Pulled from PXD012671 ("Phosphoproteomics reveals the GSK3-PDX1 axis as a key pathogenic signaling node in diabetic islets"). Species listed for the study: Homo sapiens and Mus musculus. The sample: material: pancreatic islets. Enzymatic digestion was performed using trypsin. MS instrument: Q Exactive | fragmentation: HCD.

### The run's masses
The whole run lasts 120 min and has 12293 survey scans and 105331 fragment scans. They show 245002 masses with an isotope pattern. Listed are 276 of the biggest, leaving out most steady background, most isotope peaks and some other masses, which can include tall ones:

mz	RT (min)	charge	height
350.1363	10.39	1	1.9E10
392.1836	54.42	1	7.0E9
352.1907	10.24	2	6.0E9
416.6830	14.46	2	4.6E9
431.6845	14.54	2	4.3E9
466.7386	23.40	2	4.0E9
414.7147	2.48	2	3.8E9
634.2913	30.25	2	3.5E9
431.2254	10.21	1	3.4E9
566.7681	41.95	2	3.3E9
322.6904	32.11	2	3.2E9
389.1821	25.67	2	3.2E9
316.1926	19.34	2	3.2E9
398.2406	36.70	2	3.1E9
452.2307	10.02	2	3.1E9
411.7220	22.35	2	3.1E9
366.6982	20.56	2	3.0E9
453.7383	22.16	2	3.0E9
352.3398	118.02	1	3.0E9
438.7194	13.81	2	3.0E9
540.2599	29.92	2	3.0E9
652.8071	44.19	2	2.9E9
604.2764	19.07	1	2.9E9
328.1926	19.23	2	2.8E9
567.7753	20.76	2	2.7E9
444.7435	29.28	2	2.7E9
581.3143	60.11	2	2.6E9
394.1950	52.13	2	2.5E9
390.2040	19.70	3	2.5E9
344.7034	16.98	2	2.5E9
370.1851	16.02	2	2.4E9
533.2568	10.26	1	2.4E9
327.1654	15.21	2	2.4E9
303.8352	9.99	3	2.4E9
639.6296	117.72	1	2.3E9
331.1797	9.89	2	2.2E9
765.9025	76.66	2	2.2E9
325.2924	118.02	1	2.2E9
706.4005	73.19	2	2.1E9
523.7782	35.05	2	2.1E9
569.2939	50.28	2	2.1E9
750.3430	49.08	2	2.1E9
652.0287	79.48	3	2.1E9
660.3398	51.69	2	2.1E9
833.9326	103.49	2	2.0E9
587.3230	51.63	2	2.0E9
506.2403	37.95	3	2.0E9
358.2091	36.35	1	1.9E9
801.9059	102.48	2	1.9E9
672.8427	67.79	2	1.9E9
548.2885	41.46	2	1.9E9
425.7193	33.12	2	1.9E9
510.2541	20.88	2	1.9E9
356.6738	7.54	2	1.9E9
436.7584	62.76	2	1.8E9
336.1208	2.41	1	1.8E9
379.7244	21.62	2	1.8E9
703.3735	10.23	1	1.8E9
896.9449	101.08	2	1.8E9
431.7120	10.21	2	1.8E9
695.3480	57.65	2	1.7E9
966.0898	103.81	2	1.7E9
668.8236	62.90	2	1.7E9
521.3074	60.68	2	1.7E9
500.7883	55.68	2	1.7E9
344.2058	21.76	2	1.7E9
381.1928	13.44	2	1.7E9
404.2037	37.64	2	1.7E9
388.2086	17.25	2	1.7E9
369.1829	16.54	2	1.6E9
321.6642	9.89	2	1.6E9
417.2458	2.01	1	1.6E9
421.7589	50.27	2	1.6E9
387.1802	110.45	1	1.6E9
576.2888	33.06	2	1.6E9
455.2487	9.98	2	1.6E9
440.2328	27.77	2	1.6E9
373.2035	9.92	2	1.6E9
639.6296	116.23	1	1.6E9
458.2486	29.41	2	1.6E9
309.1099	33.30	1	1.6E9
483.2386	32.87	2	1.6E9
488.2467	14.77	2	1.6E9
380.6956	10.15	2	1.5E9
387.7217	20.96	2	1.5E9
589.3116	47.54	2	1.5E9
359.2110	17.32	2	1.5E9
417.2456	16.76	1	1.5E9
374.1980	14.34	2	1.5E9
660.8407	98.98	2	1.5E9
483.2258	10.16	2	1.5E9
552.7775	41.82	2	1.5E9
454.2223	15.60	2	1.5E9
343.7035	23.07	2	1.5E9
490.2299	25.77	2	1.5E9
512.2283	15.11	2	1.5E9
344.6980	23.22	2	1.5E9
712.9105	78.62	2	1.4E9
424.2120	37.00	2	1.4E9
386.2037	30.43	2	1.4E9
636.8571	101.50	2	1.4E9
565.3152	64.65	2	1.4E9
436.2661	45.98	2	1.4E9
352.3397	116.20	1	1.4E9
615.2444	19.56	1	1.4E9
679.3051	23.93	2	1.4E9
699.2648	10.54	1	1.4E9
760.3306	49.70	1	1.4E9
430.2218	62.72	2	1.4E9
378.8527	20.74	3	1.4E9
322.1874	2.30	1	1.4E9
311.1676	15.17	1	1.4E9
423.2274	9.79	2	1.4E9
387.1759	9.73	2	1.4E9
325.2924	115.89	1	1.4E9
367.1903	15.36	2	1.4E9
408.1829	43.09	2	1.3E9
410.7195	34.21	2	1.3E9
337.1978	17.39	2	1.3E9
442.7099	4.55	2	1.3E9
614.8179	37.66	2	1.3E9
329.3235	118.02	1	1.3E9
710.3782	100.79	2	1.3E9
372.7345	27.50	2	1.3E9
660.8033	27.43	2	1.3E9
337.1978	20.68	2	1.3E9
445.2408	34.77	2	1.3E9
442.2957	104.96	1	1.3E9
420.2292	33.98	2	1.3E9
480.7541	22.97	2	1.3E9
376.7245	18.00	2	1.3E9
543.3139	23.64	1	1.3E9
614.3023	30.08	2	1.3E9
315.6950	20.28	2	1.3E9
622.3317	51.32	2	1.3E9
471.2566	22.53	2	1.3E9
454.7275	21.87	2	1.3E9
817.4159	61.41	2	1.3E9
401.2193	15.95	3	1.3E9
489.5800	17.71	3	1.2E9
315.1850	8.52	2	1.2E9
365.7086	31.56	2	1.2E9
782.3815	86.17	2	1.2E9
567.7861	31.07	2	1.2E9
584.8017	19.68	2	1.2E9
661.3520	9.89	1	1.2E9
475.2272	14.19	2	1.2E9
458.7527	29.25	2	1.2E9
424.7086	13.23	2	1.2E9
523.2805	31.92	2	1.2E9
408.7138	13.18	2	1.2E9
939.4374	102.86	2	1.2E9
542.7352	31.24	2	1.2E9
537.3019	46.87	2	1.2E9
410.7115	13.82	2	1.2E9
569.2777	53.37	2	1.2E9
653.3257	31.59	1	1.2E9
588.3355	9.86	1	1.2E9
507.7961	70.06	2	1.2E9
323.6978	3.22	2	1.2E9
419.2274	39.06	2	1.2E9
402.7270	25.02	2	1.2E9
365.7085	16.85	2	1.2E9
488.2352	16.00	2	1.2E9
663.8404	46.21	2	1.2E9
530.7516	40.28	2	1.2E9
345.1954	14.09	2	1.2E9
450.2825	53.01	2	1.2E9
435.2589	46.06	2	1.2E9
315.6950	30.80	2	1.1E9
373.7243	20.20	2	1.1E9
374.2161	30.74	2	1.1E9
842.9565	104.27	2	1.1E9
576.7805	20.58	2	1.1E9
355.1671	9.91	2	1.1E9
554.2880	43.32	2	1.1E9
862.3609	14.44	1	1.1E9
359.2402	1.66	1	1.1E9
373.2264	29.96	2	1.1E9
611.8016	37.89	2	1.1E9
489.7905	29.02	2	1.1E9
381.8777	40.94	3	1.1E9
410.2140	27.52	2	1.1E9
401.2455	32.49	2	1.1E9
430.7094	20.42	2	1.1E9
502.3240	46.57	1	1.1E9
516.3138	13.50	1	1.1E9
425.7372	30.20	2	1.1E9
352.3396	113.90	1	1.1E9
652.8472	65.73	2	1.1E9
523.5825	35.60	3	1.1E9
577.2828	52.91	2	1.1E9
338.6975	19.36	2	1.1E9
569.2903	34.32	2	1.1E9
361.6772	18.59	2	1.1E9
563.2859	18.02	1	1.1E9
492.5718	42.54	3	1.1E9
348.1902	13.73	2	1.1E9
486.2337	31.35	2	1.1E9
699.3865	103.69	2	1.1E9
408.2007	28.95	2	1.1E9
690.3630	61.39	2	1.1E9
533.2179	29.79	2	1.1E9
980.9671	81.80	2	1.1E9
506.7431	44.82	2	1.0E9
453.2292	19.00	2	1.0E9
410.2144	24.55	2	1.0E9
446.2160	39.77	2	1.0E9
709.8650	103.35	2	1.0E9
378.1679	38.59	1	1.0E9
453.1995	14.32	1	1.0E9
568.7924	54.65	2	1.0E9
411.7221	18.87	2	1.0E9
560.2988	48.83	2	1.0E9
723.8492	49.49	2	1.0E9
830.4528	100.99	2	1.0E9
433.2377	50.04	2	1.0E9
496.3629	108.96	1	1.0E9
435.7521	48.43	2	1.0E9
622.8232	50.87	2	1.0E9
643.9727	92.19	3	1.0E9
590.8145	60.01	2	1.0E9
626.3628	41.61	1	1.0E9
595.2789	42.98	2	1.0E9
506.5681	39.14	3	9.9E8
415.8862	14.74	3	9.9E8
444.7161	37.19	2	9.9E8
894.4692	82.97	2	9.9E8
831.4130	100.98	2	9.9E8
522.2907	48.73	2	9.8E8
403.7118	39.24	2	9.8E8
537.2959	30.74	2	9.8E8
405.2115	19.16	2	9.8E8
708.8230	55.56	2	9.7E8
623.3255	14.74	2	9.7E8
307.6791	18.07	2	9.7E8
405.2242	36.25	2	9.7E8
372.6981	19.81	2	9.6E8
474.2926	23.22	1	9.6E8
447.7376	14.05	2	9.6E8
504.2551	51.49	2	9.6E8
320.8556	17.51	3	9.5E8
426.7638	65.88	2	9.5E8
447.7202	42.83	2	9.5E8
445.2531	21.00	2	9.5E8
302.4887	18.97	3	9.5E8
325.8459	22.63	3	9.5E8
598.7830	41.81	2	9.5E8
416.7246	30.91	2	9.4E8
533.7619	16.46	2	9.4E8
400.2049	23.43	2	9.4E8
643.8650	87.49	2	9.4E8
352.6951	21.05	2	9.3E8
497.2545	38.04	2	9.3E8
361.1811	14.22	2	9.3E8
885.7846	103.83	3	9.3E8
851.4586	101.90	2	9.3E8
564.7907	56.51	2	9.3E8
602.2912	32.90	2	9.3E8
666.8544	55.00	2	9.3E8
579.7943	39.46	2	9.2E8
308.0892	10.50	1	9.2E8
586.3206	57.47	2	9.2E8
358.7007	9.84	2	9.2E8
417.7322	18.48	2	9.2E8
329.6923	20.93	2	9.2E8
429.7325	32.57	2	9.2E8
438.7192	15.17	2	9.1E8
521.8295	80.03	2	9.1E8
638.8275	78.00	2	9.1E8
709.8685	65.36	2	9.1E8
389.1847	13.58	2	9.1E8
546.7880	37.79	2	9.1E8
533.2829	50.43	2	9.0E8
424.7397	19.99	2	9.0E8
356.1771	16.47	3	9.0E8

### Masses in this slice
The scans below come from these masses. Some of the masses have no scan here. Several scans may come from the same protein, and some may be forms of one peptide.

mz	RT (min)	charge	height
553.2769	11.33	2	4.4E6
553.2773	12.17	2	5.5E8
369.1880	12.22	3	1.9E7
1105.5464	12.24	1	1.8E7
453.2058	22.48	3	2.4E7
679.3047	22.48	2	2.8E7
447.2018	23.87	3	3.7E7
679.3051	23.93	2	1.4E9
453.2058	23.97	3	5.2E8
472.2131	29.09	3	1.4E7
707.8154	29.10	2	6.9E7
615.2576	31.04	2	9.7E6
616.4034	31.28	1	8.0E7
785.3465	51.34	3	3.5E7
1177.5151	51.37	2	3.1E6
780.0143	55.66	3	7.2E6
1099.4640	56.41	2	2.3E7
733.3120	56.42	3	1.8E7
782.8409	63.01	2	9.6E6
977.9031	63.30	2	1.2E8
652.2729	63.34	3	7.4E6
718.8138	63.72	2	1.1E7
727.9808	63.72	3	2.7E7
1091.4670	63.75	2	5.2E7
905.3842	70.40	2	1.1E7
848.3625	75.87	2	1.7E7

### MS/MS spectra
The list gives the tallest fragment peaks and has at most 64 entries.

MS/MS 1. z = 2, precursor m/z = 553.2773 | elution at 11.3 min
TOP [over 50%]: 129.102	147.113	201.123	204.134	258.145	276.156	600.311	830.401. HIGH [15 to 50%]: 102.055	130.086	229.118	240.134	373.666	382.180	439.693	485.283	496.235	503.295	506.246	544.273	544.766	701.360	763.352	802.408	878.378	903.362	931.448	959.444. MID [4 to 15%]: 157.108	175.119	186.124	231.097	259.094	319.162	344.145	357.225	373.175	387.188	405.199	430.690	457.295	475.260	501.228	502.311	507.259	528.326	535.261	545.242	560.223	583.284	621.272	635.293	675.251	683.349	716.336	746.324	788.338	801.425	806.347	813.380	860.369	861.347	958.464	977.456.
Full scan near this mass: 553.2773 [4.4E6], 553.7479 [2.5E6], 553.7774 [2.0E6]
Matched peaks: int(SL) 201.123, b5 600.311, y1 147.113, y2-H2O 258.145, y1-H2O 129.102, b7 830.401, y2 276.156, y4 506.246, y1-NH3 130.086, b8 959.444, b4 485.283, parent-H2O 2+ 544.273, parent-NH3 2+ 544.766, immonium E 102.055, b6 701.360, a7 802.408, a8 931.448, y3-H2O 387.188, y5 621.272, b5-NH3 583.284, b3 357.225, b6-H2O 683.349, y3 405.199, int(TE) 231.097, b7-NH3 813.380, int(EE) 259.094
Hits:
1. RSLQDTEEK (99%)
Source protein: Pro-glucagon (GCG, P01275)

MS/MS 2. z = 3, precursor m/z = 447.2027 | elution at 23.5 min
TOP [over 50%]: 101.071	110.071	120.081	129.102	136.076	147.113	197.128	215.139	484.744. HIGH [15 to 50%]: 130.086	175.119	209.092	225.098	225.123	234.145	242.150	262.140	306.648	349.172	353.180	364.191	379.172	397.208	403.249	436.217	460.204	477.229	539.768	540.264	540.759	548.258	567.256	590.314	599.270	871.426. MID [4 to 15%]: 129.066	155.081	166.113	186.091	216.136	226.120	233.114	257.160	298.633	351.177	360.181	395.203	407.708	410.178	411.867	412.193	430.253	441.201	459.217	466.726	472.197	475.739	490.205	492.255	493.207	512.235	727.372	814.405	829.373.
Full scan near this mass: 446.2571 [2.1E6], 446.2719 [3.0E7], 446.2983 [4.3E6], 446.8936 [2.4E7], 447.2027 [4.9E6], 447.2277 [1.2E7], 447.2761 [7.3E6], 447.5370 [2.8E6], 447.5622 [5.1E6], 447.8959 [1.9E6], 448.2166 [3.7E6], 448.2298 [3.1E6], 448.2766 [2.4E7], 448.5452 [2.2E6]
Matched peaks: y1-H2O 129.102, immonium H 110.071, immonium Y 136.076, immonium Q 101.071, y1 147.113, immonium F 120.081, y1-NH3 130.086, y2 234.145, b2 225.098, y3 397.208, y5 599.270, b4 410.178, y7 829.373, y4 512.235, parent-H2O 3+ 441.201, y2-H2O 216.136, b9 2+ 472.197
Hits:
1. HSQGTFT[Dehydrated]SDYSK (65%)
2. HSQGT[Dehydrated]FTSDYSK (20%)
The doubt is over which residue is modified.
Source protein: Pro-glucagon (GCG, P01275)

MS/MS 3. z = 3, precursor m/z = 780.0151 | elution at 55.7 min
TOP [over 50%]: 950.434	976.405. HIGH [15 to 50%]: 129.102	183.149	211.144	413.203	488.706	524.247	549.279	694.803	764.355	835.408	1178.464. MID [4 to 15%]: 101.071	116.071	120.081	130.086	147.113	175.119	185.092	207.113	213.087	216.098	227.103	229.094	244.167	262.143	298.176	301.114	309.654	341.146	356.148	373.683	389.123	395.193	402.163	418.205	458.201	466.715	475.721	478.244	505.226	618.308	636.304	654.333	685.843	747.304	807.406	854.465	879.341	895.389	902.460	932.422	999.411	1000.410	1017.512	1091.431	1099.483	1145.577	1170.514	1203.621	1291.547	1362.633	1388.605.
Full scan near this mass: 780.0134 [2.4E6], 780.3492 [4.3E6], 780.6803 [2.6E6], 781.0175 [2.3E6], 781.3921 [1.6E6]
Matched peaks: b9 950.434, y8 976.405, int(PL-CO) 183.149, y10 1178.464, b5 549.279, int(DPLS) 413.203, y8 2+ 488.706, y1-H2O 129.102, int(PL) 211.144, b10 2+ 524.247, y12 2+ 694.803, b8 835.408, y1 147.113, b6 636.304, y9 1091.431, y12 1388.605, b7-H2O 2+ 373.683, immonium Q 101.071, y4 505.226, int(SQ) 216.098, int(PLS) 298.176, int(DP) 213.087, y2 262.143, y6-NH3 747.304, b8 2+ 418.205, b9-H2O 932.422, b9 2+ 475.721, int(PDQ) 341.146, int(DP-CO) 185.092, a8 807.406, b6-H2O 2+ 309.654, immonium F 120.081, b13 1362.633, int(SQAD) 402.163, b9-H2O 2+ 466.715, b6-H2O 618.308, y7 879.341, y1-NH3 130.086, y16 2+ 895.389, b4 478.244, y11 1291.547
Hits:
1. RSFSASQADPLSDPDQMNEDK (99%)
Source protein: Pro-glucagon (GCG, P01275)

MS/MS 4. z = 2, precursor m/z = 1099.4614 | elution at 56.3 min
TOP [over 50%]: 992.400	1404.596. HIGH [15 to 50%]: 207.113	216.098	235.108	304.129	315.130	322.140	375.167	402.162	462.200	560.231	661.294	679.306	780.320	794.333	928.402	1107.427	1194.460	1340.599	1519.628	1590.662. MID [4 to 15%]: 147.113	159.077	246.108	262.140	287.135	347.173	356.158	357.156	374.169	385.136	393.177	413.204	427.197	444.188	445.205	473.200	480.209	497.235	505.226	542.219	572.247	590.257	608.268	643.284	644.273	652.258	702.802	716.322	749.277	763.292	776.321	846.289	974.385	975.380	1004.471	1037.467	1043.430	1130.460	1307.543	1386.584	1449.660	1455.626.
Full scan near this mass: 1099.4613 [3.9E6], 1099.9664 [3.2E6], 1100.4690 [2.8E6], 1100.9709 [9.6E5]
Against scan 3, this peptide measures about 140.12 Da lighter. The peaks in common include that scan's y1, y2 and y4.
Matched peaks: y8 992.400, y12 1404.596, y8-CH4SO 928.402, b4-H2O 375.167, b3-H2O 304.129, y12-CH4SO 1340.599, y10 1194.460, int(SQAD) 402.162, b2 235.108, int(SQ) 216.098, y9 1107.427, b8 794.333, y13 1519.628, a2 207.113, b3 322.140, y6 780.320, b7 679.306, b7-H2O 661.294, int(QAD) 315.130, b5-H2O 462.200, y14 1590.662, y4 505.226, b6-H2O 590.257, int(ASQ) 287.135, y2 262.140, y5 652.258, y12 2+ 702.802, b6 608.268, b4 393.177, int(DPLS) 413.204, b5 480.209, b8-H2O 776.321, int(SA) 159.077, int(SASQ) 374.169, y13-CH4SO 1455.626, y10-CH4SO 1130.460, int(SAS) 246.108, y6-NH3 763.292, y9-CH4SO 1043.430, y12-H2O 1386.584, y8-NH3 975.380, y8-H2O 974.385, b10 1004.471, y1 147.113, y6-CH4SO 716.322, y11 1307.543
Hits:
1. SFSASQADPLSDPDQM[Oxidation]NEDK (99%)
Source protein: Pro-glucagon (GCG, P01275)

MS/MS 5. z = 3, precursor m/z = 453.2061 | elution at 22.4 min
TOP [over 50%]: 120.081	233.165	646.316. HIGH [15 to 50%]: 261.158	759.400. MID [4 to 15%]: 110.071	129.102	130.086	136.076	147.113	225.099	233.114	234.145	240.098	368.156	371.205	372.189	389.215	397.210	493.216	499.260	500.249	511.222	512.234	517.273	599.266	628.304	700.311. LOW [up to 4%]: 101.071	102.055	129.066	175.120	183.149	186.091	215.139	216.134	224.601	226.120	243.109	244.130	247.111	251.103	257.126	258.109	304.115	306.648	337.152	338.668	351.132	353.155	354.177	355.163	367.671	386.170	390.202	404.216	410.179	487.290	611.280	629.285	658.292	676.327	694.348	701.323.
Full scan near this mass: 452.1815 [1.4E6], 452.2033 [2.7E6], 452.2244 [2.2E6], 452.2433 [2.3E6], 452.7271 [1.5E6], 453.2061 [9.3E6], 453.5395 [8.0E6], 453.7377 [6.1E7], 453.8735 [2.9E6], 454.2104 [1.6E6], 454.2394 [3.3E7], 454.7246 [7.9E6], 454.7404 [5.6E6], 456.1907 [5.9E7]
Matched peaks: immonium F 120.081, y1-H2O 129.102, immonium H 110.071, y1 147.113, y2 234.145, b5-H2O 493.216, b2 225.099, immonium Y 136.076, y5 599.266, y1-NH3 130.086, y6 700.311, y3 397.210, y4 512.234, b5 511.222, b4 410.179, immonium Q 101.071, y2-H2O 216.134, b5-H2O 2+ 247.111, int(TSD) 304.115, b6 658.292, b3 353.155
Hits:
1. HSQGTFTSDYSK (99%)
Source protein: Pro-glucagon (GCG, P01275)

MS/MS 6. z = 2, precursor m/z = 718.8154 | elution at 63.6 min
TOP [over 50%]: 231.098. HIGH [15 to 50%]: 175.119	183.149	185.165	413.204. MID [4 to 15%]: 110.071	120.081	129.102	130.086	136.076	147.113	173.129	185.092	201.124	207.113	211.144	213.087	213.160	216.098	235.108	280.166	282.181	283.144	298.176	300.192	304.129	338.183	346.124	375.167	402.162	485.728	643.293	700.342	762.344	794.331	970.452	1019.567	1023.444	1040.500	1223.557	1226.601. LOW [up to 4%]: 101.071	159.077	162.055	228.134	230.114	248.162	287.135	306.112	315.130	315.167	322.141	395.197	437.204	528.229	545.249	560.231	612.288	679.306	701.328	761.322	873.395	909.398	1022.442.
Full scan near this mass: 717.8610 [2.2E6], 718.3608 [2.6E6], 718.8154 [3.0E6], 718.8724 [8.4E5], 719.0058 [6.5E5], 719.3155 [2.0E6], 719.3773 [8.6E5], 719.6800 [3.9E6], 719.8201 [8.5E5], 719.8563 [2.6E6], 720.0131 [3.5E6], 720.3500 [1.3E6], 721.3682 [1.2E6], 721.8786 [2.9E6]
Compared with scan 4, the neutral mass is about 761.29 Da lighter. Recurring here: that scan's b2, b3, b7 and b8. Moved by the same mass: scan 4's y12 to 643.293 (y6 here).
Matched peaks: y2 231.098, int(DPLS) 413.204, y3 346.124, immonium F 120.081, int(PLS) 298.176, a2 207.113, y6 643.293, b2 235.108, b3-H2O 304.129, y2-H2O 213.087, b4-H2O 375.167, int(PLS-H2O) 280.166, int(SQAD) 402.162, b8 794.331, immonium Q 101.071, int(QAD) 315.130, b3 322.141, y5-H2O 528.229, int(ASQ) 287.135, b7 679.306
Hits:
1. SFSASQADPLSDPD (85%)
Source protein: Pro-glucagon (GCG, P01275)

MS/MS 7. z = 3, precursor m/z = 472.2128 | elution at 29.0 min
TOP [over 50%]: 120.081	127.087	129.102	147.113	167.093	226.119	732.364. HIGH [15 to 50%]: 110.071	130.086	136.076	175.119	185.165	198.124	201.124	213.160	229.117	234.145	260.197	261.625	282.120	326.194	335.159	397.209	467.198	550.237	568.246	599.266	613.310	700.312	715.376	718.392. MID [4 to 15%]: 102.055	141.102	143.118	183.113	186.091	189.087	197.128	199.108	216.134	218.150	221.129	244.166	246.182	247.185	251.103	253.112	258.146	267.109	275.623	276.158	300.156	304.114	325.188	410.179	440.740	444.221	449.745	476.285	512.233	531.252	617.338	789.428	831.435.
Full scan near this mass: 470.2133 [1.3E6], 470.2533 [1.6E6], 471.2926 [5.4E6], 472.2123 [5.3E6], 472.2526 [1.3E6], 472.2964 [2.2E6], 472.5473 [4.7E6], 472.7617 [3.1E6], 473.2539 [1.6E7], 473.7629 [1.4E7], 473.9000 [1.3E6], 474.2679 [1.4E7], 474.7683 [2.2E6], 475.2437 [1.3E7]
Compared with scan 5, the neutral mass is about 57.02 Da heavier. The peaks in common include scan 5's y1, y2, y3, y4, y5 and y6. Shifted by that mass: scan 5's b2 to 282.120, b3 to 410.179, b4 to 467.198, b5 to 568.246.
Matched peaks: immonium F 120.081, a1 167.093, y1 147.113, y1-H2O 129.102, b5-H2O 550.237, y5 599.266, y2 234.145, immonium Y 136.076, y1-NH3 130.086, y6 700.312, immonium H 110.071, b2 282.120, y3 397.209, b4 467.198, b5 568.246, y4 512.233, y2-H2O 216.134, int(TSD) 304.114, b5-H2O 2+ 275.623, y3 2+ 199.108, b3 410.179
Hits:
1. [Carbamidomethyl]-HSQGTFTSDYSK (60%)
2. H[Carbamidomethyl]SQGTFTSDYSK (15%)
The doubt is over which residue is modified.
Source protein: Pro-glucagon (GCG, P01275), if the peptide is right

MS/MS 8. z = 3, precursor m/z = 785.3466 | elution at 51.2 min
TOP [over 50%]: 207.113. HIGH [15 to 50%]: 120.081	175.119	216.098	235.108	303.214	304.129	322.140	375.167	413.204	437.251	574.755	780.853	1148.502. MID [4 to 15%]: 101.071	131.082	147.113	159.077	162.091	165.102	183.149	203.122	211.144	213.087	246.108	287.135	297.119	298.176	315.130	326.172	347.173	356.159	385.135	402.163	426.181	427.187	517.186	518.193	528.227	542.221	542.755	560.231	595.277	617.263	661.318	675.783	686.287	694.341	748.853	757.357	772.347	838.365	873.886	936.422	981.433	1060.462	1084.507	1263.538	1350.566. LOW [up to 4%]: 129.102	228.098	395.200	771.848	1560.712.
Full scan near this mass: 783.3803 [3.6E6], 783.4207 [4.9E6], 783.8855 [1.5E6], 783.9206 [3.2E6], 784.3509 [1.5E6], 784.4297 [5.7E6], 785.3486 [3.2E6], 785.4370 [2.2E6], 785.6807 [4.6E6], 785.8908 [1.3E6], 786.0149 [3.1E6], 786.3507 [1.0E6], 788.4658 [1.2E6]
Compared with scan 4, this peptide measures about 156.11 Da heavier. Shared peaks include scan 4's b2 and b3. Shifted by that mass: that scan's y1 to 303.214 (y2 here), y6 to 936.422 (y7 here), y8 to 1148.502 (y9 here), y9 to 1263.538 (y10 here), y10 to 1350.566 (y11 here).
Matched peaks: a2 207.113, y13 2+ 780.853, b2 235.108, y2 303.214, b3-H2O 304.129, int(DPLS) 413.204, y9 2+ 574.755, y9 1148.502, y1 175.119, immonium F 120.081, b3 322.140, b4-H2O 375.167, int(SQ) 216.098, y13-CH4SO 2+ 748.853, y9-CH4SO 1084.507, int(SA) 159.077, int(SQAD) 402.163, y15 2+ 873.886, y14 2+ 838.365, int(PL-CO) 183.149, y11 2+ 675.783, int(ASQ) 287.135, y9-CH4SO 2+ 542.755, int(PL) 211.144, int(QAD) 315.130, y7 936.422, y11 1350.566, int(SA-CO) 131.082, int(DP) 213.087, y17 2+ 981.433, int(PLS) 298.176, y13-H2O 2+ isotope 772.347, immonium Q 101.071, y19 2+ 1060.462, int(SAS) 246.108, y10 1263.538, int(DPL) 326.172, y13-H2O 2+ 771.848, int(SAS-H2O) 228.098
Hits:
1. SFSASQADPLSDPDQM[Oxidation]NEDKR (99%)
Source protein: Pro-glucagon (GCG, P01275)

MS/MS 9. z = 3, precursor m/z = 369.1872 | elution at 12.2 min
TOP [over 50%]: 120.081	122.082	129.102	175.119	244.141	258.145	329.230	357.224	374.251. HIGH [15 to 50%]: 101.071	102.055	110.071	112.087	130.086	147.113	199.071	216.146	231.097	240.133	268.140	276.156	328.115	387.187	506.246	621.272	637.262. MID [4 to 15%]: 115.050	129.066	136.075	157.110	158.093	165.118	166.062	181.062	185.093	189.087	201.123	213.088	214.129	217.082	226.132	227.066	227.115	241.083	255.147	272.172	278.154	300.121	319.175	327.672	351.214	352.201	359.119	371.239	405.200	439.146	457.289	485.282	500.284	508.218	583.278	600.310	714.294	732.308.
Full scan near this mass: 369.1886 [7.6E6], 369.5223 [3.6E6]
Same neutral mass as scan 1, in a different charge state. The peaks in common include that scan's b3, b4, b5, y1, y2, y3, y4 and y5.
Matched peaks: b2 244.141, b3 357.224, a3 329.230, y2-H2O 258.145, y1-H2O 129.102, y1 147.113, y3-H2O 387.187, y2 276.156, y1-NH3 130.086, a2 216.146, immonium Q 101.071, int(DT-H2O) 199.071, y4 506.246, y5 621.272, immonium R-NH3 112.087, int(TE) 231.097, immonium E 102.055, b4 485.282, b2-H2O 226.132, int(DT) 217.082, b5-NH3 583.278, int(SL) 201.123, y3 405.200, b2-NH3 227.115, b5 600.310, int(DT-CO) 189.087, int(TE-H2O) 213.088, a4 457.289, y6-NH3 732.308
Hits:
1. RSLQDTEEK (99%)
Source protein: Pro-glucagon (GCG, P01275)

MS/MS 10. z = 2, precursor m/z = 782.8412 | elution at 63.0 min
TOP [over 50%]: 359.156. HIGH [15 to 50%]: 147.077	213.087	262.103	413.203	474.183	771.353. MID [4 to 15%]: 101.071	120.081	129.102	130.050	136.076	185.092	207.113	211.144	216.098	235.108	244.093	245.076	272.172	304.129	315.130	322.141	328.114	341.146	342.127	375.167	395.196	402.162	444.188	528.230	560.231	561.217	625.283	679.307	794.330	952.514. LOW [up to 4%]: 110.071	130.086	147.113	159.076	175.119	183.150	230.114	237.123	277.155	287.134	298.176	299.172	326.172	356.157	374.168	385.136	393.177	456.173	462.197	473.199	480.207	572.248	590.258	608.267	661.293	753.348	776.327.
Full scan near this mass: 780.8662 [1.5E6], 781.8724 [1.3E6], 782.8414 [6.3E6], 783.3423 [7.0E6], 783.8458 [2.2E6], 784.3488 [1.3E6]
Against scan 6, this peptide measures about 128.05 Da heavier. Shared peaks include that scan's b2, b3, b7 and b8. Moved by the same mass: scan 6's y2 to 359.156 (y3 here), y3 to 474.183 (y4 here), y6 to 771.353 (y7 here).
Matched peaks: y3 359.156, y1 147.077, int(DP) 213.087, y2 262.103, y7 771.353, int(DPLS) 413.203, y4 474.183, b4-H2O 375.167, a2 207.113, b2 235.108, y1-NH3 130.050, b3-H2O 304.129, y3-H2O 341.146, int(SQ) 216.098, int(SQAD) 402.162, int(PLSDPD) 625.283, int(DPD) 328.114, int(DP-CO) 185.092, b3 322.141, b8 794.330, y2-H2O 244.093, y5 561.217, immonium F 120.081, int(QAD) 315.130, y2-NH3 245.076, b7 679.307, immonium Q 101.071, int(PL) 211.144, y3-NH3 342.127, y4-H2O 456.173, b8-H2O 776.327, int(SA) 159.076, b5 480.207, int(ASQ) 287.134, b7-H2O 661.293, b5-H2O 462.197, int(PL-CO) 183.150, int(DPL) 326.172, b4 393.177, b6-H2O 590.258, y7-H2O 753.348, b6 608.267, int(PLS) 298.176, int(SASQ) 374.168
Hits:
1. SFSASQADPLSDPDQ (99%)
Source protein: Pro-glucagon (GCG, P01275)

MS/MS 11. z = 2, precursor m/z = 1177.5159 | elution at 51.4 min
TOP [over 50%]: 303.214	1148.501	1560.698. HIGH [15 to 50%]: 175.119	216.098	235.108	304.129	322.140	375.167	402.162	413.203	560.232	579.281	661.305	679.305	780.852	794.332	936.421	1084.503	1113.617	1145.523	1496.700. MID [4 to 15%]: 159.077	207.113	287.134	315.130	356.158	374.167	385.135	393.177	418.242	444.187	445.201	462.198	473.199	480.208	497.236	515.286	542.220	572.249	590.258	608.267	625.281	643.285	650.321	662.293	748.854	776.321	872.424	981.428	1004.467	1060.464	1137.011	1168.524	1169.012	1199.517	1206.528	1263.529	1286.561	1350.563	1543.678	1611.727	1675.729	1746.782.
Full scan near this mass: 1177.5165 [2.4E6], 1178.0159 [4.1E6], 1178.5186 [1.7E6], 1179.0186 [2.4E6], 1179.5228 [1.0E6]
The same neutral mass as scan 8, in a different charge state and at about the same time. The peaks in common include scan 8's y2, y7, y9, y10, y11, y13 2+, y17 2+ and y19 2+.
Matched peaks: y9 1148.501, y2 303.214, y13 1560.698, b8 794.332, y9-CH4SO 1084.503, y13-CH4SO 1496.700, y13 2+ 780.852, b4-H2O 375.167, y1 175.119, int(SQAD) 402.162, y7 936.421, b7 679.305, b3-H2O 304.129, int(DPLS) 413.203, b2 235.108, int(SQ) 216.098, b3 322.140, b8-H2O 776.321, y11 1350.563, b12 1206.528, parent-NH3 2+ 1169.012, b6-H2O 590.258, int(QAD) 315.130, b6 608.267, b5-H2O 462.198, a2 207.113, y3 418.242, b5 480.208, y10 1263.529, y14 1675.729, b4 393.177, y7-CH4SO 872.424, int(ASQ) 287.134, y13-CH4SO 2+ 748.854, b13-NH3 1286.561, int(SASQ) 374.167, b10 1004.467, y17 2+ 981.428, int(SA) 159.077, int(PLSDPD) 625.281, y14-CH4SO 1611.727, y13-NH3 1543.678, y19 2+ 1060.464
Hits:
1. SFSASQADPLSDPDQM[Oxidation]NEDKR (99%)
Source protein: Pro-glucagon (GCG, P01275)

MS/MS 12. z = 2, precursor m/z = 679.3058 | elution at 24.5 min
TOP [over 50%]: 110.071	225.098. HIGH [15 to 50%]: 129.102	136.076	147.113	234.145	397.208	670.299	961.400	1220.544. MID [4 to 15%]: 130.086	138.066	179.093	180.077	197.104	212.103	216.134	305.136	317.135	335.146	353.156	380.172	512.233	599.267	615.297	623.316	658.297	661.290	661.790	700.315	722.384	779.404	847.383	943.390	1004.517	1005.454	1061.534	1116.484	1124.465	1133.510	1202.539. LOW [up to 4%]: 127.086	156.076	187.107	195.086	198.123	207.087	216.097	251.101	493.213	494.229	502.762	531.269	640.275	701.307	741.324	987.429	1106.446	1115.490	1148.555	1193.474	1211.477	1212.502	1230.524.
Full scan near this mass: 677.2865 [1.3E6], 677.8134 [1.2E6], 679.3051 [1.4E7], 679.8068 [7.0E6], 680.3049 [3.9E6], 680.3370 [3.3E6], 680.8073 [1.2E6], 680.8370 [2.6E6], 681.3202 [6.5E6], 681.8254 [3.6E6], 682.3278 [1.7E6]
Same neutral mass as scan 5, at another charge, but 2 min later. Recurring here: that scan's b3, b6, y1, y2, y3, y4, y5 and y6.
Matched peaks: immonium H 110.071, b2 225.098, parent-H2O 2+ 670.299, y2 234.145, y3 397.208, immonium Y 136.076, y11 1220.544, y1 147.113, b9 961.400, y1-H2O 129.102, y9 1005.454, y10-NH3 1116.484, y1-NH3 130.086, y5 599.267, b9-H2O 943.390, a2 197.104, y6 700.315, y2-H2O 216.134, y10 1133.510, y7 847.383, y4 512.233, b6 658.297, b10 1124.465, b3 353.156, y11-H2O 1202.539, b3-H2O 335.146, b7 2+ 380.172, int(SQ) 216.097, int(YS) 251.101, b10-H2O 1106.446, b2-H2O 207.087, b5-H2O 493.213, y4-H2O 494.229
Hits:
1. HSQGTFTSDYSK (99%)
Source protein: Pro-glucagon (GCG, P01275)

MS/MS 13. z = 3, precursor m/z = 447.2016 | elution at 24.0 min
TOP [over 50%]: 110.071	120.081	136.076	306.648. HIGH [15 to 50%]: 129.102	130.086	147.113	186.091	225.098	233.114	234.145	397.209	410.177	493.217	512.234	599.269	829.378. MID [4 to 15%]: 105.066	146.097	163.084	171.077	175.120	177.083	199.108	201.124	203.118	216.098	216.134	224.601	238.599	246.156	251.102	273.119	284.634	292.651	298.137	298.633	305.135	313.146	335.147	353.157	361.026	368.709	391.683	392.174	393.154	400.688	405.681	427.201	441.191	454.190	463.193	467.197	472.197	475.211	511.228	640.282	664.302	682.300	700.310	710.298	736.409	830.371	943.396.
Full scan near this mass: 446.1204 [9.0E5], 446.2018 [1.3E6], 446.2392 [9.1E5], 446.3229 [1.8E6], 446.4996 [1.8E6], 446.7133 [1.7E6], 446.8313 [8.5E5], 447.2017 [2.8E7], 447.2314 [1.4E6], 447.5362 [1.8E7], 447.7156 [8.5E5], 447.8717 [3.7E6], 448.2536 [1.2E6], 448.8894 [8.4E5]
Compared with scan 5, the neutral mass is about 18.01 Da lighter. Recurring here: that scan's b3, b4, b5, y1, y2, y3, y4 and y5. Shifted by that mass: scan 5's y6 to 682.300.
Matched peaks: immonium H 110.071, immonium F 120.081, immonium Y 136.076, y2 234.145, y1-H2O 129.102, b2 225.098, y1 147.113, y3 397.209, y1-NH3 130.086, y5 599.269, b5-H2O 493.217, b4 410.177, y7 829.378, y4 512.234, int(YS) 251.102, y2-H2O 216.134, b9-H2O 2+ 463.193, b3 353.157, int(SQ) 216.098, b9 2+ 472.197, b9 943.396, b5 511.228, b4-H2O 392.174, b6-H2O 640.282, b3 2+ 177.083, y6 682.300, b8-H2O 2+ 405.681, b3-H2O 335.147, y6-H2O 664.302, y3 2+ 199.108, b4-NH3 393.154, int(T[Dehydrated]S) 171.077, int(SQG) 273.119
Hits:
1. HSQGTFT[Dehydrated]SDYSK (75%)
2. HSQGT[Dehydrated]FTSDYSK (10%)
The doubt is over which residue is modified.
Source protein: Pro-glucagon (GCG, P01275)

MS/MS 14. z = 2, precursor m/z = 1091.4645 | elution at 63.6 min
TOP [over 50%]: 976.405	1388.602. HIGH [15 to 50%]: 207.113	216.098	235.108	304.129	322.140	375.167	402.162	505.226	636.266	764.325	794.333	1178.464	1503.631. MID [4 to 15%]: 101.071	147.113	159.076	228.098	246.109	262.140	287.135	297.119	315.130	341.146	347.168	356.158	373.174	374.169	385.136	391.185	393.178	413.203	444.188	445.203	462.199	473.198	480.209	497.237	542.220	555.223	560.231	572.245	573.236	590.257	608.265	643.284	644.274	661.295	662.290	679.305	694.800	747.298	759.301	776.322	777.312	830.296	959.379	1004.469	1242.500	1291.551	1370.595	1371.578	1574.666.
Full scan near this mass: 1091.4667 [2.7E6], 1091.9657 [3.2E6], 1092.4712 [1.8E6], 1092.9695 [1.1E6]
Against scan 4, the neutral mass is about 15.99 Da lighter. Shared peaks include that scan's b5, b6, b7, b8, b10, y1, y2 and y4. Moved by the same mass: scan 4's y5 to 636.266, y6 to 764.325, y8 to 976.405, y10 to 1178.464, y11 to 1291.551.
Matched peaks: y8 976.405, y12 1388.602, b4-H2O 375.167, b3-H2O 304.129, b2 235.108, y10 1178.464, int(SQ) 216.098, int(SQAD) 402.162, a2 207.113, y4 505.226, y13 1503.631, b3 322.140, b8 794.333, y6 764.325, y5 636.266, int(QAD) 315.130, y2 262.140, y14 1574.666, b5-H2O 462.199, b6-H2O 590.257, b7 679.305, int(ASQ) 287.135, b5 480.209, int(DPLS) 413.203, b4 393.178, b7-H2O 661.295, int(SA) 159.076, int(SASQ) 374.169, b6 608.265, y6-NH3 747.298, b8-H2O 776.322, y12-NH3 1371.578, int(SAS) 246.109, y8-NH3 959.379, y1 147.113, y12 2+ 694.800, y3 391.185, int(PDQ) 341.146, y3-H2O 373.174, y11 1291.551, b10 1004.469, immonium Q 101.071, int(SAS-H2O) 228.098, b8-NH3 777.312, y12-H2O 1370.595
Hits:
1. SFSASQADPLSDPDQMNEDK (99%)
Source protein: Pro-glucagon (GCG, P01275)

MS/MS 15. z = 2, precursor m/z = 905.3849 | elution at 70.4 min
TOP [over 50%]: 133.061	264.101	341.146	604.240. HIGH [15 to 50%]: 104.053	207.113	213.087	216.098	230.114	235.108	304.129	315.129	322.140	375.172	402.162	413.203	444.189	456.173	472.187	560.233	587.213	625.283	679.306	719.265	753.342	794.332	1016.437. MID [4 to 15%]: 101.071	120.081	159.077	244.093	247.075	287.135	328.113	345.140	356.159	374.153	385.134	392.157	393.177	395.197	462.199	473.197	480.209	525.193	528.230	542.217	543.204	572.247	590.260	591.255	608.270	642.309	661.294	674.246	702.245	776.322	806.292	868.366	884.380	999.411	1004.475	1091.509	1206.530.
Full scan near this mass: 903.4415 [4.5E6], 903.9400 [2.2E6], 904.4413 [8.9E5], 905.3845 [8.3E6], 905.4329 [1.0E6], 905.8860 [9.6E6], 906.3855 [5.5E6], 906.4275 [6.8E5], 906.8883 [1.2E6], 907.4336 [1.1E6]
Against scan 10, this peptide measures about 245.09 Da heavier. The peaks in common include that scan's b2, b3, b4, b5, b6, b7 and b8. Shifted by that mass: scan 10's y1 to 392.157 (y3 here), y3 to 604.240 (y5 here), y4 to 719.265 (y6 here), y5 to 806.292 (y7 here), y7 to 1016.437 (y9 here).
Matched peaks: int(PDQ) 341.146, y5 604.240, y2 264.101, y1 133.061, y5-NH3 587.213, y9 1016.437, int(DPLS) 413.203, b3-H2O 304.129, int(DP) 213.087, a2 207.113, b2 235.108, b8 794.332, int(SQAD) 402.162, int(PDQM) 472.187, int(DPDQ) 456.173, b3 322.140, immonium M 104.053, int(SQ) 216.098, int(PLSDPD) 625.283, y6 719.265, b7 679.306, int(QAD) 315.129, b5-H2O 462.199, b6-H2O 590.260, y9-NH3 999.411, b7-H2O 661.294, b6 608.270, b10 1004.475, b8-H2O 776.322, b4 393.177, b5 480.209, immonium Q 101.071, b12 1206.530, int(ASQ) 287.135, y2-NH3 247.075, y3 392.157, int(SA) 159.077, int(DQ) 244.093, y7 806.292, immonium F 120.081, int(DPD) 328.113, y6-NH3 702.245, b11 1091.509
Hits:
1. SFSASQADPLSDPDQMN (99%)
Source protein: Pro-glucagon (GCG, P01275)

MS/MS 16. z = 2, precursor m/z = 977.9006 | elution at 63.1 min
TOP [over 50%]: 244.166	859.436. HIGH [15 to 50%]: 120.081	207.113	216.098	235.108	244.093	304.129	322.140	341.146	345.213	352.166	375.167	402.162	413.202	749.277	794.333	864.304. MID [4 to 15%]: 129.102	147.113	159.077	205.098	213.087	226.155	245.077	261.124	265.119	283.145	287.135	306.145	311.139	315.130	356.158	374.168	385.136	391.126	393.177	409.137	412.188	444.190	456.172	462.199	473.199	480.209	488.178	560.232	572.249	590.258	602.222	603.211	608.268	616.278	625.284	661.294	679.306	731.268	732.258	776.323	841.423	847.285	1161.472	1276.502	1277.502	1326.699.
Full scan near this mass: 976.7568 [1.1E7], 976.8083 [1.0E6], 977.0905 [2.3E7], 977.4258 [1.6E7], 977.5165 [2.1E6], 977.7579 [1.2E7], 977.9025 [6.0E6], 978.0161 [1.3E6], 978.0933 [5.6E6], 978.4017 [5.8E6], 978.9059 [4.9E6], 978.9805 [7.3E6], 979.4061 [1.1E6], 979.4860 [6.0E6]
Compared with scan 4, this peptide measures about 243.12 Da lighter. The peaks in common include scan 4's b2, b3, b4, b5, b6, b7 and b8. Shifted by that mass: that scan's y5 to 409.137 (y3 here), y8 to 749.277 (y6 here), y9 to 864.304 (y7 here), y12 to 1161.472 (y10 here), y13 to 1276.502 (y11 here).
Matched peaks: immonium F 120.081, b3-H2O 304.129, y6 749.277, b4-H2O 375.167, y7 864.304, int(SQ) 216.098, b2 235.108, int(SQAD) 402.162, a2 207.113, b8 794.333, int(DPLS) 413.202, b3 322.140, y2-H2O 244.093, int(PDQ) 341.146, int(QAD) 315.130, y2-NH3 245.077, y10 1161.472, int(PDQM[Oxidation]) 488.178, b7 679.306, y3-H2O 391.126, y7-NH3 847.285, y3 409.137, b5-H2O 462.199, y6-H2O 731.268, b7-H2O 661.294, y11 isotope 1277.502, y6-NH3 732.258, int(ASQ) 287.135, b4 393.177, int(FSA) 306.145, b6-H2O 590.258, int(SA) 159.077, int(PLSDPD) 625.284, int(DPDQ) 456.172, b5 480.209, y11 1276.502, y4-CH4SO 473.199, b6 608.268, int(DP) 213.087, b8-H2O 776.323, int(PDQM[Oxidation]N) 602.222, int(SASQ) 374.168
Hits:
1. SFSASQADPLSDPDQM[Oxidation]NE (95%)
Source protein: Pro-glucagon (GCG, P01275)

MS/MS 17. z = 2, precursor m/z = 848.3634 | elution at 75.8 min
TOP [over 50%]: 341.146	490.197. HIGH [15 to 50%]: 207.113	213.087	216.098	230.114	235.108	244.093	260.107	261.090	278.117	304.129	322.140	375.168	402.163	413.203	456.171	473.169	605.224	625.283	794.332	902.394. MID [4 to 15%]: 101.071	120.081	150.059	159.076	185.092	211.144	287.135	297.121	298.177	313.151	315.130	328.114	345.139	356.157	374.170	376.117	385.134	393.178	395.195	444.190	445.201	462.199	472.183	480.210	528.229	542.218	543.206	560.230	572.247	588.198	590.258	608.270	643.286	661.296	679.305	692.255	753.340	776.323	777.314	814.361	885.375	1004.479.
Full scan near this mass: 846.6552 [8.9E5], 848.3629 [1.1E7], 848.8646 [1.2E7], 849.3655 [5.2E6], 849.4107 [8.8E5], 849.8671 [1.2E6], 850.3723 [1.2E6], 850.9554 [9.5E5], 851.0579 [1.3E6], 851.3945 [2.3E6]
Relative to scan 15, this peptide measures about 114.04 Da lighter. Shared peaks include that scan's b2, b3, b4, b5, b6, b7 and b8. Moved by the same mass: scan 15's y2 to 150.059 (y1 here), y3 to 278.117 (y2 here), y5 to 490.197 (y4 here), y6 to 605.224 (y5 here), y7 to 692.255 (y6 here).
Matched peaks: y4 490.197, int(PDQ) 341.146, int(DP) 213.087, int(DPLS) 413.203, y8 902.394, y2-H2O 260.107, y4-NH3 473.169, y2-NH3 261.090, y2 278.117, a2 207.113, b4-H2O 375.168, b3-H2O 304.129, b2 235.108, int(SQAD) 402.163, int(SQ) 216.098, b8 794.332, b3 322.140, y5 605.224, int(DPDQ) 456.171, int(PLSDPD) 625.283, int(DQ) 244.093, b7-H2O 661.296, b7 679.305, int(QAD) 315.130, immonium Q 101.071, y3-NH3 376.117, b6-H2O 590.258, int(DPD) 328.114, int(DP-CO) 185.092, b5-H2O 462.199, b8-H2O 776.323, y1 150.059, b6 608.270, int(ASQ) 287.135, immonium F 120.081, b5 480.210, y4-H2O 472.183, y6 692.255, int(PL) 211.144, y5-NH3 588.198, int(SA) 159.076, b4 393.178, int(SASQ) 374.170, int(PLS) 298.177
Hits:
1. SFSASQADPLSDPDQM (99%)
Source protein: Pro-glucagon (GCG, P01275)

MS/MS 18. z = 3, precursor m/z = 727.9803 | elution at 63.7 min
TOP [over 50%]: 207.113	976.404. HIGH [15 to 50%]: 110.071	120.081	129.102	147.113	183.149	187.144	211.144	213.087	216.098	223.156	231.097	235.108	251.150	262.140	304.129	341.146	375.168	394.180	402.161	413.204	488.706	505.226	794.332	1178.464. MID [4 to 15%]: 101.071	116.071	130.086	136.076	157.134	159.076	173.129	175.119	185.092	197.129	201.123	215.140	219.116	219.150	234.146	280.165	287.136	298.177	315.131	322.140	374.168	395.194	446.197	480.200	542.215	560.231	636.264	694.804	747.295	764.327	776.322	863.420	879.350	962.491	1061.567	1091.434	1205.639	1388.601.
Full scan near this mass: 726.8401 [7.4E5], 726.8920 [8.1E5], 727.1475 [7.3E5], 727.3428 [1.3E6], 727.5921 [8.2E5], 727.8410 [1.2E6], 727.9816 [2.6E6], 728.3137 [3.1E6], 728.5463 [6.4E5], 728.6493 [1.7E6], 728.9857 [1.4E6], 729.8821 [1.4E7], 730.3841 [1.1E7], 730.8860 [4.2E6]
Same neutral mass as scan 14, in a different charge state and at about the same time. Recurring here: scan 14's y2, y4, y5, y6, y8, y10, y12 and y12 2+.
Matched peaks: a2 207.113, y8 976.404, y8 2+ 488.706, b2 235.108, immonium F 120.081, int(PL-CO) 183.149, y10 1178.464, int(DPLS) 413.204, y1 147.113, y1-H2O 129.102, b3-H2O 304.129, int(DP) 213.087, int(SQAD) 402.161, b8 794.332, int(SQ) 216.098, y4 505.226, y2 262.140, int(PDQ) 341.146, b4-H2O 375.168, int(PL) 211.144, y5 636.264, y7 879.350, y6 764.327, b3 322.140, y9 1091.434, int(DP-CO) 185.092, y1-NH3 130.086, b8-H2O 776.322, int(LS) 201.123, int(PLS) 298.177, y6-NH3 747.295, int(QAD) 315.131, immonium Q 101.071, int(SA) 159.076, int(LS-CO) 173.129, int(ASQ) 287.136, y12 2+ 694.804, int(SASQ) 374.168, int(PLS-H2O) 280.165, y12 1388.601
Hits:
1. SFSASQADPLSDPDQMNEDK (99%)
Source protein: Pro-glucagon (GCG, P01275)

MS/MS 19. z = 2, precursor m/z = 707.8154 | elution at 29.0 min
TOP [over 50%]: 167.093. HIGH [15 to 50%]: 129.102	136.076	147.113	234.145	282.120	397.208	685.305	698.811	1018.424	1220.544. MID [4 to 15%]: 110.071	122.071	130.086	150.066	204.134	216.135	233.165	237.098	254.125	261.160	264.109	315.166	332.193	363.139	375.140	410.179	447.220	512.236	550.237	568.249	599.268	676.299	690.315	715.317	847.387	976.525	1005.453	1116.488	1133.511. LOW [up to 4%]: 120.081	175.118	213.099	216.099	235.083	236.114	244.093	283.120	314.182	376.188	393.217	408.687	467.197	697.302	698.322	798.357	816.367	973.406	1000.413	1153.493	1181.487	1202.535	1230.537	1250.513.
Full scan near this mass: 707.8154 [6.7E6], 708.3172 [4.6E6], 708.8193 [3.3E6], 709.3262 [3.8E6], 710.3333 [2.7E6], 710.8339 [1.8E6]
Compared with scan 12, the neutral mass is about 57.02 Da heavier. The peaks in common include that scan's y2, y3, y4, y5, y7, y9, y10 and y11. Moved by the same mass, divided by the ion's charge: that scan's b2 to 282.120, b3 to 410.179, b6 to 715.317, b7 2+ to 408.687, b9 to 1018.424.
Matched peaks: a1 167.093, y2 234.145, b2 282.120, immonium Y 136.076, y3 397.208, y1 147.113, y11 1220.544, b9 1018.424, y1-H2O 129.102, parent-H2O 2+ 698.811, a2 254.125, y1-NH3 130.086, y9 1005.453, y2-H2O 216.135, y10-NH3 1116.488, y5 599.268, y10 1133.511, b6 715.317, y4 512.236, immonium H 110.071, b5 568.249, b2-H2O 264.109, b5-H2O 550.237, y7 847.387, b3 410.179, b10 1181.487, b7 2+ 408.687, immonium F 120.081, b6-H2O 697.302, b7 816.367, b9-H2O 1000.413, b7-H2O 798.357, y11-H2O 1202.535, b11-H2O 1250.513, a10 1153.493, b4 467.197, int(SQ) 216.099
Hits:
1. H[Carbamidomethyl]SQGTFTSDYSK (70%)
2. [Carbamidomethyl]-HSQGTFTSDYSK (20%)
The doubt is over which residue is modified.
Source protein: Pro-glucagon (GCG, P01275)

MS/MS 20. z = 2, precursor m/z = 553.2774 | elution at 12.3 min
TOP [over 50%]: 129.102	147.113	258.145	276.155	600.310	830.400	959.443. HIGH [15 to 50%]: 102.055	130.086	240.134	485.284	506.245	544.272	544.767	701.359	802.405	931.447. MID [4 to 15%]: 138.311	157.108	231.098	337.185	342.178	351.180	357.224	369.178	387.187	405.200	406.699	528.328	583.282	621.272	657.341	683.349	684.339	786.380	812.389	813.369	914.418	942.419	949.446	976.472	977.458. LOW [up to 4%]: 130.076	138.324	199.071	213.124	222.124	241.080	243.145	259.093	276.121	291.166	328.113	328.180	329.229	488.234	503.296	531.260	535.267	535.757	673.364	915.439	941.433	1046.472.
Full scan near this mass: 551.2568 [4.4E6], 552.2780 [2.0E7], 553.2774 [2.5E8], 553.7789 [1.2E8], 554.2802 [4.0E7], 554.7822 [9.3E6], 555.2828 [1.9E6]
The same precursor as scan 1. The peaks in common include that scan's b6, b7, b8, y1, y2, y3, y4 and y5.
Matched peaks: b7 830.400, b5 600.310, y2-H2O 258.145, y2 276.155, y1 147.113, b8 959.443, y1-H2O 129.102, y4 506.245, y1-NH3 130.086, a7 802.405, parent-H2O 2+ 544.272, a8 931.447, parent-NH3 2+ 544.767, immonium E 102.055, b6 701.359, b4 485.284, y3-H2O 387.187, b6-H2O 683.349, b3 357.224, b5-NH3 583.282, b7-NH3 813.369, int(TE) 231.098, b8-NH3 942.419, b6-H2O 2+ 342.178, b7-H2O 2+ 406.699, b7-H2O 812.389, y5 621.272, b6 2+ 351.180, y8 949.446, y3 405.200, int(EE) 259.093, a3 329.229, b8-H2O 941.433, b4 2+ 243.145, a6 673.364, y4-H2O 488.234, int(EE-H2O) 241.080
Hits:
1. RSLQDTEEK (99%)
Source protein: Pro-glucagon (GCG, P01275)

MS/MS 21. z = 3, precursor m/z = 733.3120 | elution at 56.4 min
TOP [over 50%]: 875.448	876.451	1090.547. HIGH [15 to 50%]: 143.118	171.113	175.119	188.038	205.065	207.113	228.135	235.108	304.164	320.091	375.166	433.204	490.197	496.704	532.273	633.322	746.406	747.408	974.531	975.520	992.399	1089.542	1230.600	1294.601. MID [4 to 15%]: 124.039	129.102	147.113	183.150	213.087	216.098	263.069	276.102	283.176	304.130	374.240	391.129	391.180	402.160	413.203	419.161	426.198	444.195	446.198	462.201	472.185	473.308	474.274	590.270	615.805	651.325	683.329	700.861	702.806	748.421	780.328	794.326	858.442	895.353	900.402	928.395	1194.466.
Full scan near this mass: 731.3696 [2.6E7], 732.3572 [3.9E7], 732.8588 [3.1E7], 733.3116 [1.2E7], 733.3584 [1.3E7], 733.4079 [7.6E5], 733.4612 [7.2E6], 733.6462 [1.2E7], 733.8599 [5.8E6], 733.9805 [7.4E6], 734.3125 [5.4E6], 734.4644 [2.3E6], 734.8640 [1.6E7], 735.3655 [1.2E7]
The same neutral mass as scan 4, in a different charge state and at about the same time. Shared peaks include that scan's b2, b8, y1, y6, y8, y10 and y12 2+.
Matched peaks: a2 207.113, y8 2+ 496.704, y8 992.399, b4-H2O 375.166, b2 235.108, b5-H2O 462.201, b8 794.326, y10 1194.466, y1 147.113, y3 391.180, b3-H2O 304.130, y1-H2O 129.102, y7 895.353, y6 780.328, y12 2+ 702.806
Hits:
1. SFSASQADPLSDPDQM[Oxidation]NEDK (90%)
Source protein: Pro-glucagon (GCG, P01275)
Another precursor seems to contribute: VAGM[Oxidation]DVELTVEER/2 at m/z 732.36, with b2 171.113, y1 175.119, b3 228.135, y2 304.164, y3 433.204, b5 490.197, y4 532.273, y5 633.322, y6 746.406, y7 875.448, y9 1089.542

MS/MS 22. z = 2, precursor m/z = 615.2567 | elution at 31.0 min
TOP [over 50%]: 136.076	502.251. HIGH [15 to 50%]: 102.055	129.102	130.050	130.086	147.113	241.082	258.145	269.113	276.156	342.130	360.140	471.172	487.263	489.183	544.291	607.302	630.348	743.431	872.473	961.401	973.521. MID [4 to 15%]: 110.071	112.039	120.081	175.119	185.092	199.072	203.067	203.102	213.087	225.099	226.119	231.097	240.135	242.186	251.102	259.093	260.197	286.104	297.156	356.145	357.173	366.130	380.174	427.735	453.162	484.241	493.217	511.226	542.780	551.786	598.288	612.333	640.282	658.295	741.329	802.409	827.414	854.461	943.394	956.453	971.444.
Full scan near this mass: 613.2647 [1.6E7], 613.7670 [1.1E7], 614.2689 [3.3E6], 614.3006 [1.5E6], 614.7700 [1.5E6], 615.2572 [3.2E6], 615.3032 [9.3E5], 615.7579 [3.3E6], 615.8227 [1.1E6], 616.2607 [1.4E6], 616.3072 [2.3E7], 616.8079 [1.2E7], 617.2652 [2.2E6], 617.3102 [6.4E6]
Compared with scan 5, the neutral mass is about 128.10 Da lighter. Shared peaks include scan 5's b2, b5 and b6. Moved by the same mass: that scan's y3 to 269.113 (y2 here), y5 to 471.172 (y4 here).
Matched peaks: immonium Y 136.076, b9 961.401, y4 471.172, y2 269.113, y2-H2O 251.102, b6 658.295, b9-H2O 943.394, b5 511.226, b7 2+ 380.174, immonium H 110.071, b5-H2O 493.217, b2 225.099, b6-H2O 640.282, immonium F 120.081, b7-H2O 741.329, y4-H2O 453.162, y3-H2O 366.130
Hits:
1. HSQGTFTSDYS (99%)
Source protein: Pro-glucagon (GCG, P01275)

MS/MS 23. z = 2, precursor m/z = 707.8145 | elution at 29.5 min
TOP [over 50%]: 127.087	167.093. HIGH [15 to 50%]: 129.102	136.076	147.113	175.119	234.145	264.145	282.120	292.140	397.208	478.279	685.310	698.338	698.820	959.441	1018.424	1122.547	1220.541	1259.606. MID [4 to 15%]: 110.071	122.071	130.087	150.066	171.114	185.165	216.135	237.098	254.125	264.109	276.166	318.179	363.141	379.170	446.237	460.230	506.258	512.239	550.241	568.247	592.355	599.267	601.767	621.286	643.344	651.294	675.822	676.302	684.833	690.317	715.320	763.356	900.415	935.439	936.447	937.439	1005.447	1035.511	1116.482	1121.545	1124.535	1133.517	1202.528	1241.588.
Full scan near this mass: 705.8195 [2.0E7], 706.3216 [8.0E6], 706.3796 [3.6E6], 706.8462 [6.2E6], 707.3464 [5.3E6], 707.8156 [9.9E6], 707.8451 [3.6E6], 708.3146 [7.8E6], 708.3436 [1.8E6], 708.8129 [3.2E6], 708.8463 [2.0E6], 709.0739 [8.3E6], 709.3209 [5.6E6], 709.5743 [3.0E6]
Matched peaks: a1 167.093, y2 234.145, b2 282.120, y11 1220.541, immonium Y 136.076, y3 397.208, b9 1018.424, y1 147.113, y1-H2O 129.102, a2 254.125, immonium H 110.071, y11-H2O 2+ 601.767, y9 1005.447, y1-NH3 130.087, y2-H2O 216.135, y10-NH3 1116.482, y5 599.267, y11-H2O 1202.528, b6 715.320, b5-H2O 550.241, y4 512.239, y10 1133.517, b2-H2O 264.109, b5 568.247
Hits:
1. [Carbamidomethyl]-HSQGTFTSDYSK (50%)
2. H[Carbamidomethyl]SQGTFTSDYSK (40%)
The doubt is over which residue is modified.
Source protein: Pro-glucagon (GCG, P01275)

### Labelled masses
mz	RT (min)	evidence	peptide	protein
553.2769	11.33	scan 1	RSLQDTEEK	GCG
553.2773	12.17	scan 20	RSLQDTEEK	GCG
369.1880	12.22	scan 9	RSLQDTEEK	GCG
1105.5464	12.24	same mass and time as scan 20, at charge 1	RSLQDTEEK	GCG
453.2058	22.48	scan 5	HSQGTFTSDYSK	GCG
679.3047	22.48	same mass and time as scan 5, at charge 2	HSQGTFTSDYSK	GCG
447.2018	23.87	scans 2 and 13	HSQGTFT[Dehydrated]SDYSK (site uncertain)	GCG
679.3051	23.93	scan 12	HSQGTFTSDYSK	GCG
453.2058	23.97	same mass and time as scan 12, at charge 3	HSQGTFTSDYSK	GCG
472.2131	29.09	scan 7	[Carbamidomethyl]-HSQGTFTSDYSK (uncertain)	GCG, if the peptide is right
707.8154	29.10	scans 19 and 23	H[Carbamidomethyl]SQGTFTSDYSK (site uncertain)	GCG
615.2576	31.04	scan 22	HSQGTFTSDYS	GCG
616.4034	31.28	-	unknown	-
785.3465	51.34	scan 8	SFSASQADPLSDPDQM[Oxidation]NEDKR	GCG
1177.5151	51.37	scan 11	SFSASQADPLSDPDQM[Oxidation]NEDKR	GCG
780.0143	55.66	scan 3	RSFSASQADPLSDPDQMNEDK	GCG
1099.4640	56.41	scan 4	SFSASQADPLSDPDQM[Oxidation]NEDK	GCG
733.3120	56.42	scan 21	SFSASQADPLSDPDQM[Oxidation]NEDK	GCG
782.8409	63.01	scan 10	SFSASQADPLSDPDQ	GCG
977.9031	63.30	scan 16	SFSASQADPLSDPDQM[Oxidation]NE	GCG
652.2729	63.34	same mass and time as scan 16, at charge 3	SFSASQADPLSDPDQM[Oxidation]NE	GCG
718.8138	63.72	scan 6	SFSASQADPLSDPD	GCG
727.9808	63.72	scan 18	SFSASQADPLSDPDQMNEDK	GCG
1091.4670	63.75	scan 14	SFSASQADPLSDPDQMNEDK	GCG
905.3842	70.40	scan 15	SFSASQADPLSDPDQMN	GCG
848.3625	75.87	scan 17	SFSASQADPLSDPDQM	GCG

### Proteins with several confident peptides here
- Scans 1, 2, 3, 4, 5, 6, 8, 9, 10, 11, 12, 13, 14, 15, 16, 17, 18, 19, 20, 21, 22 and 23: 11 peptides of Pro-glucagon (GCG, P01275). These scans cover residues 21-29 and 31-64 of its 180 residues. Scan 7 may belong here too.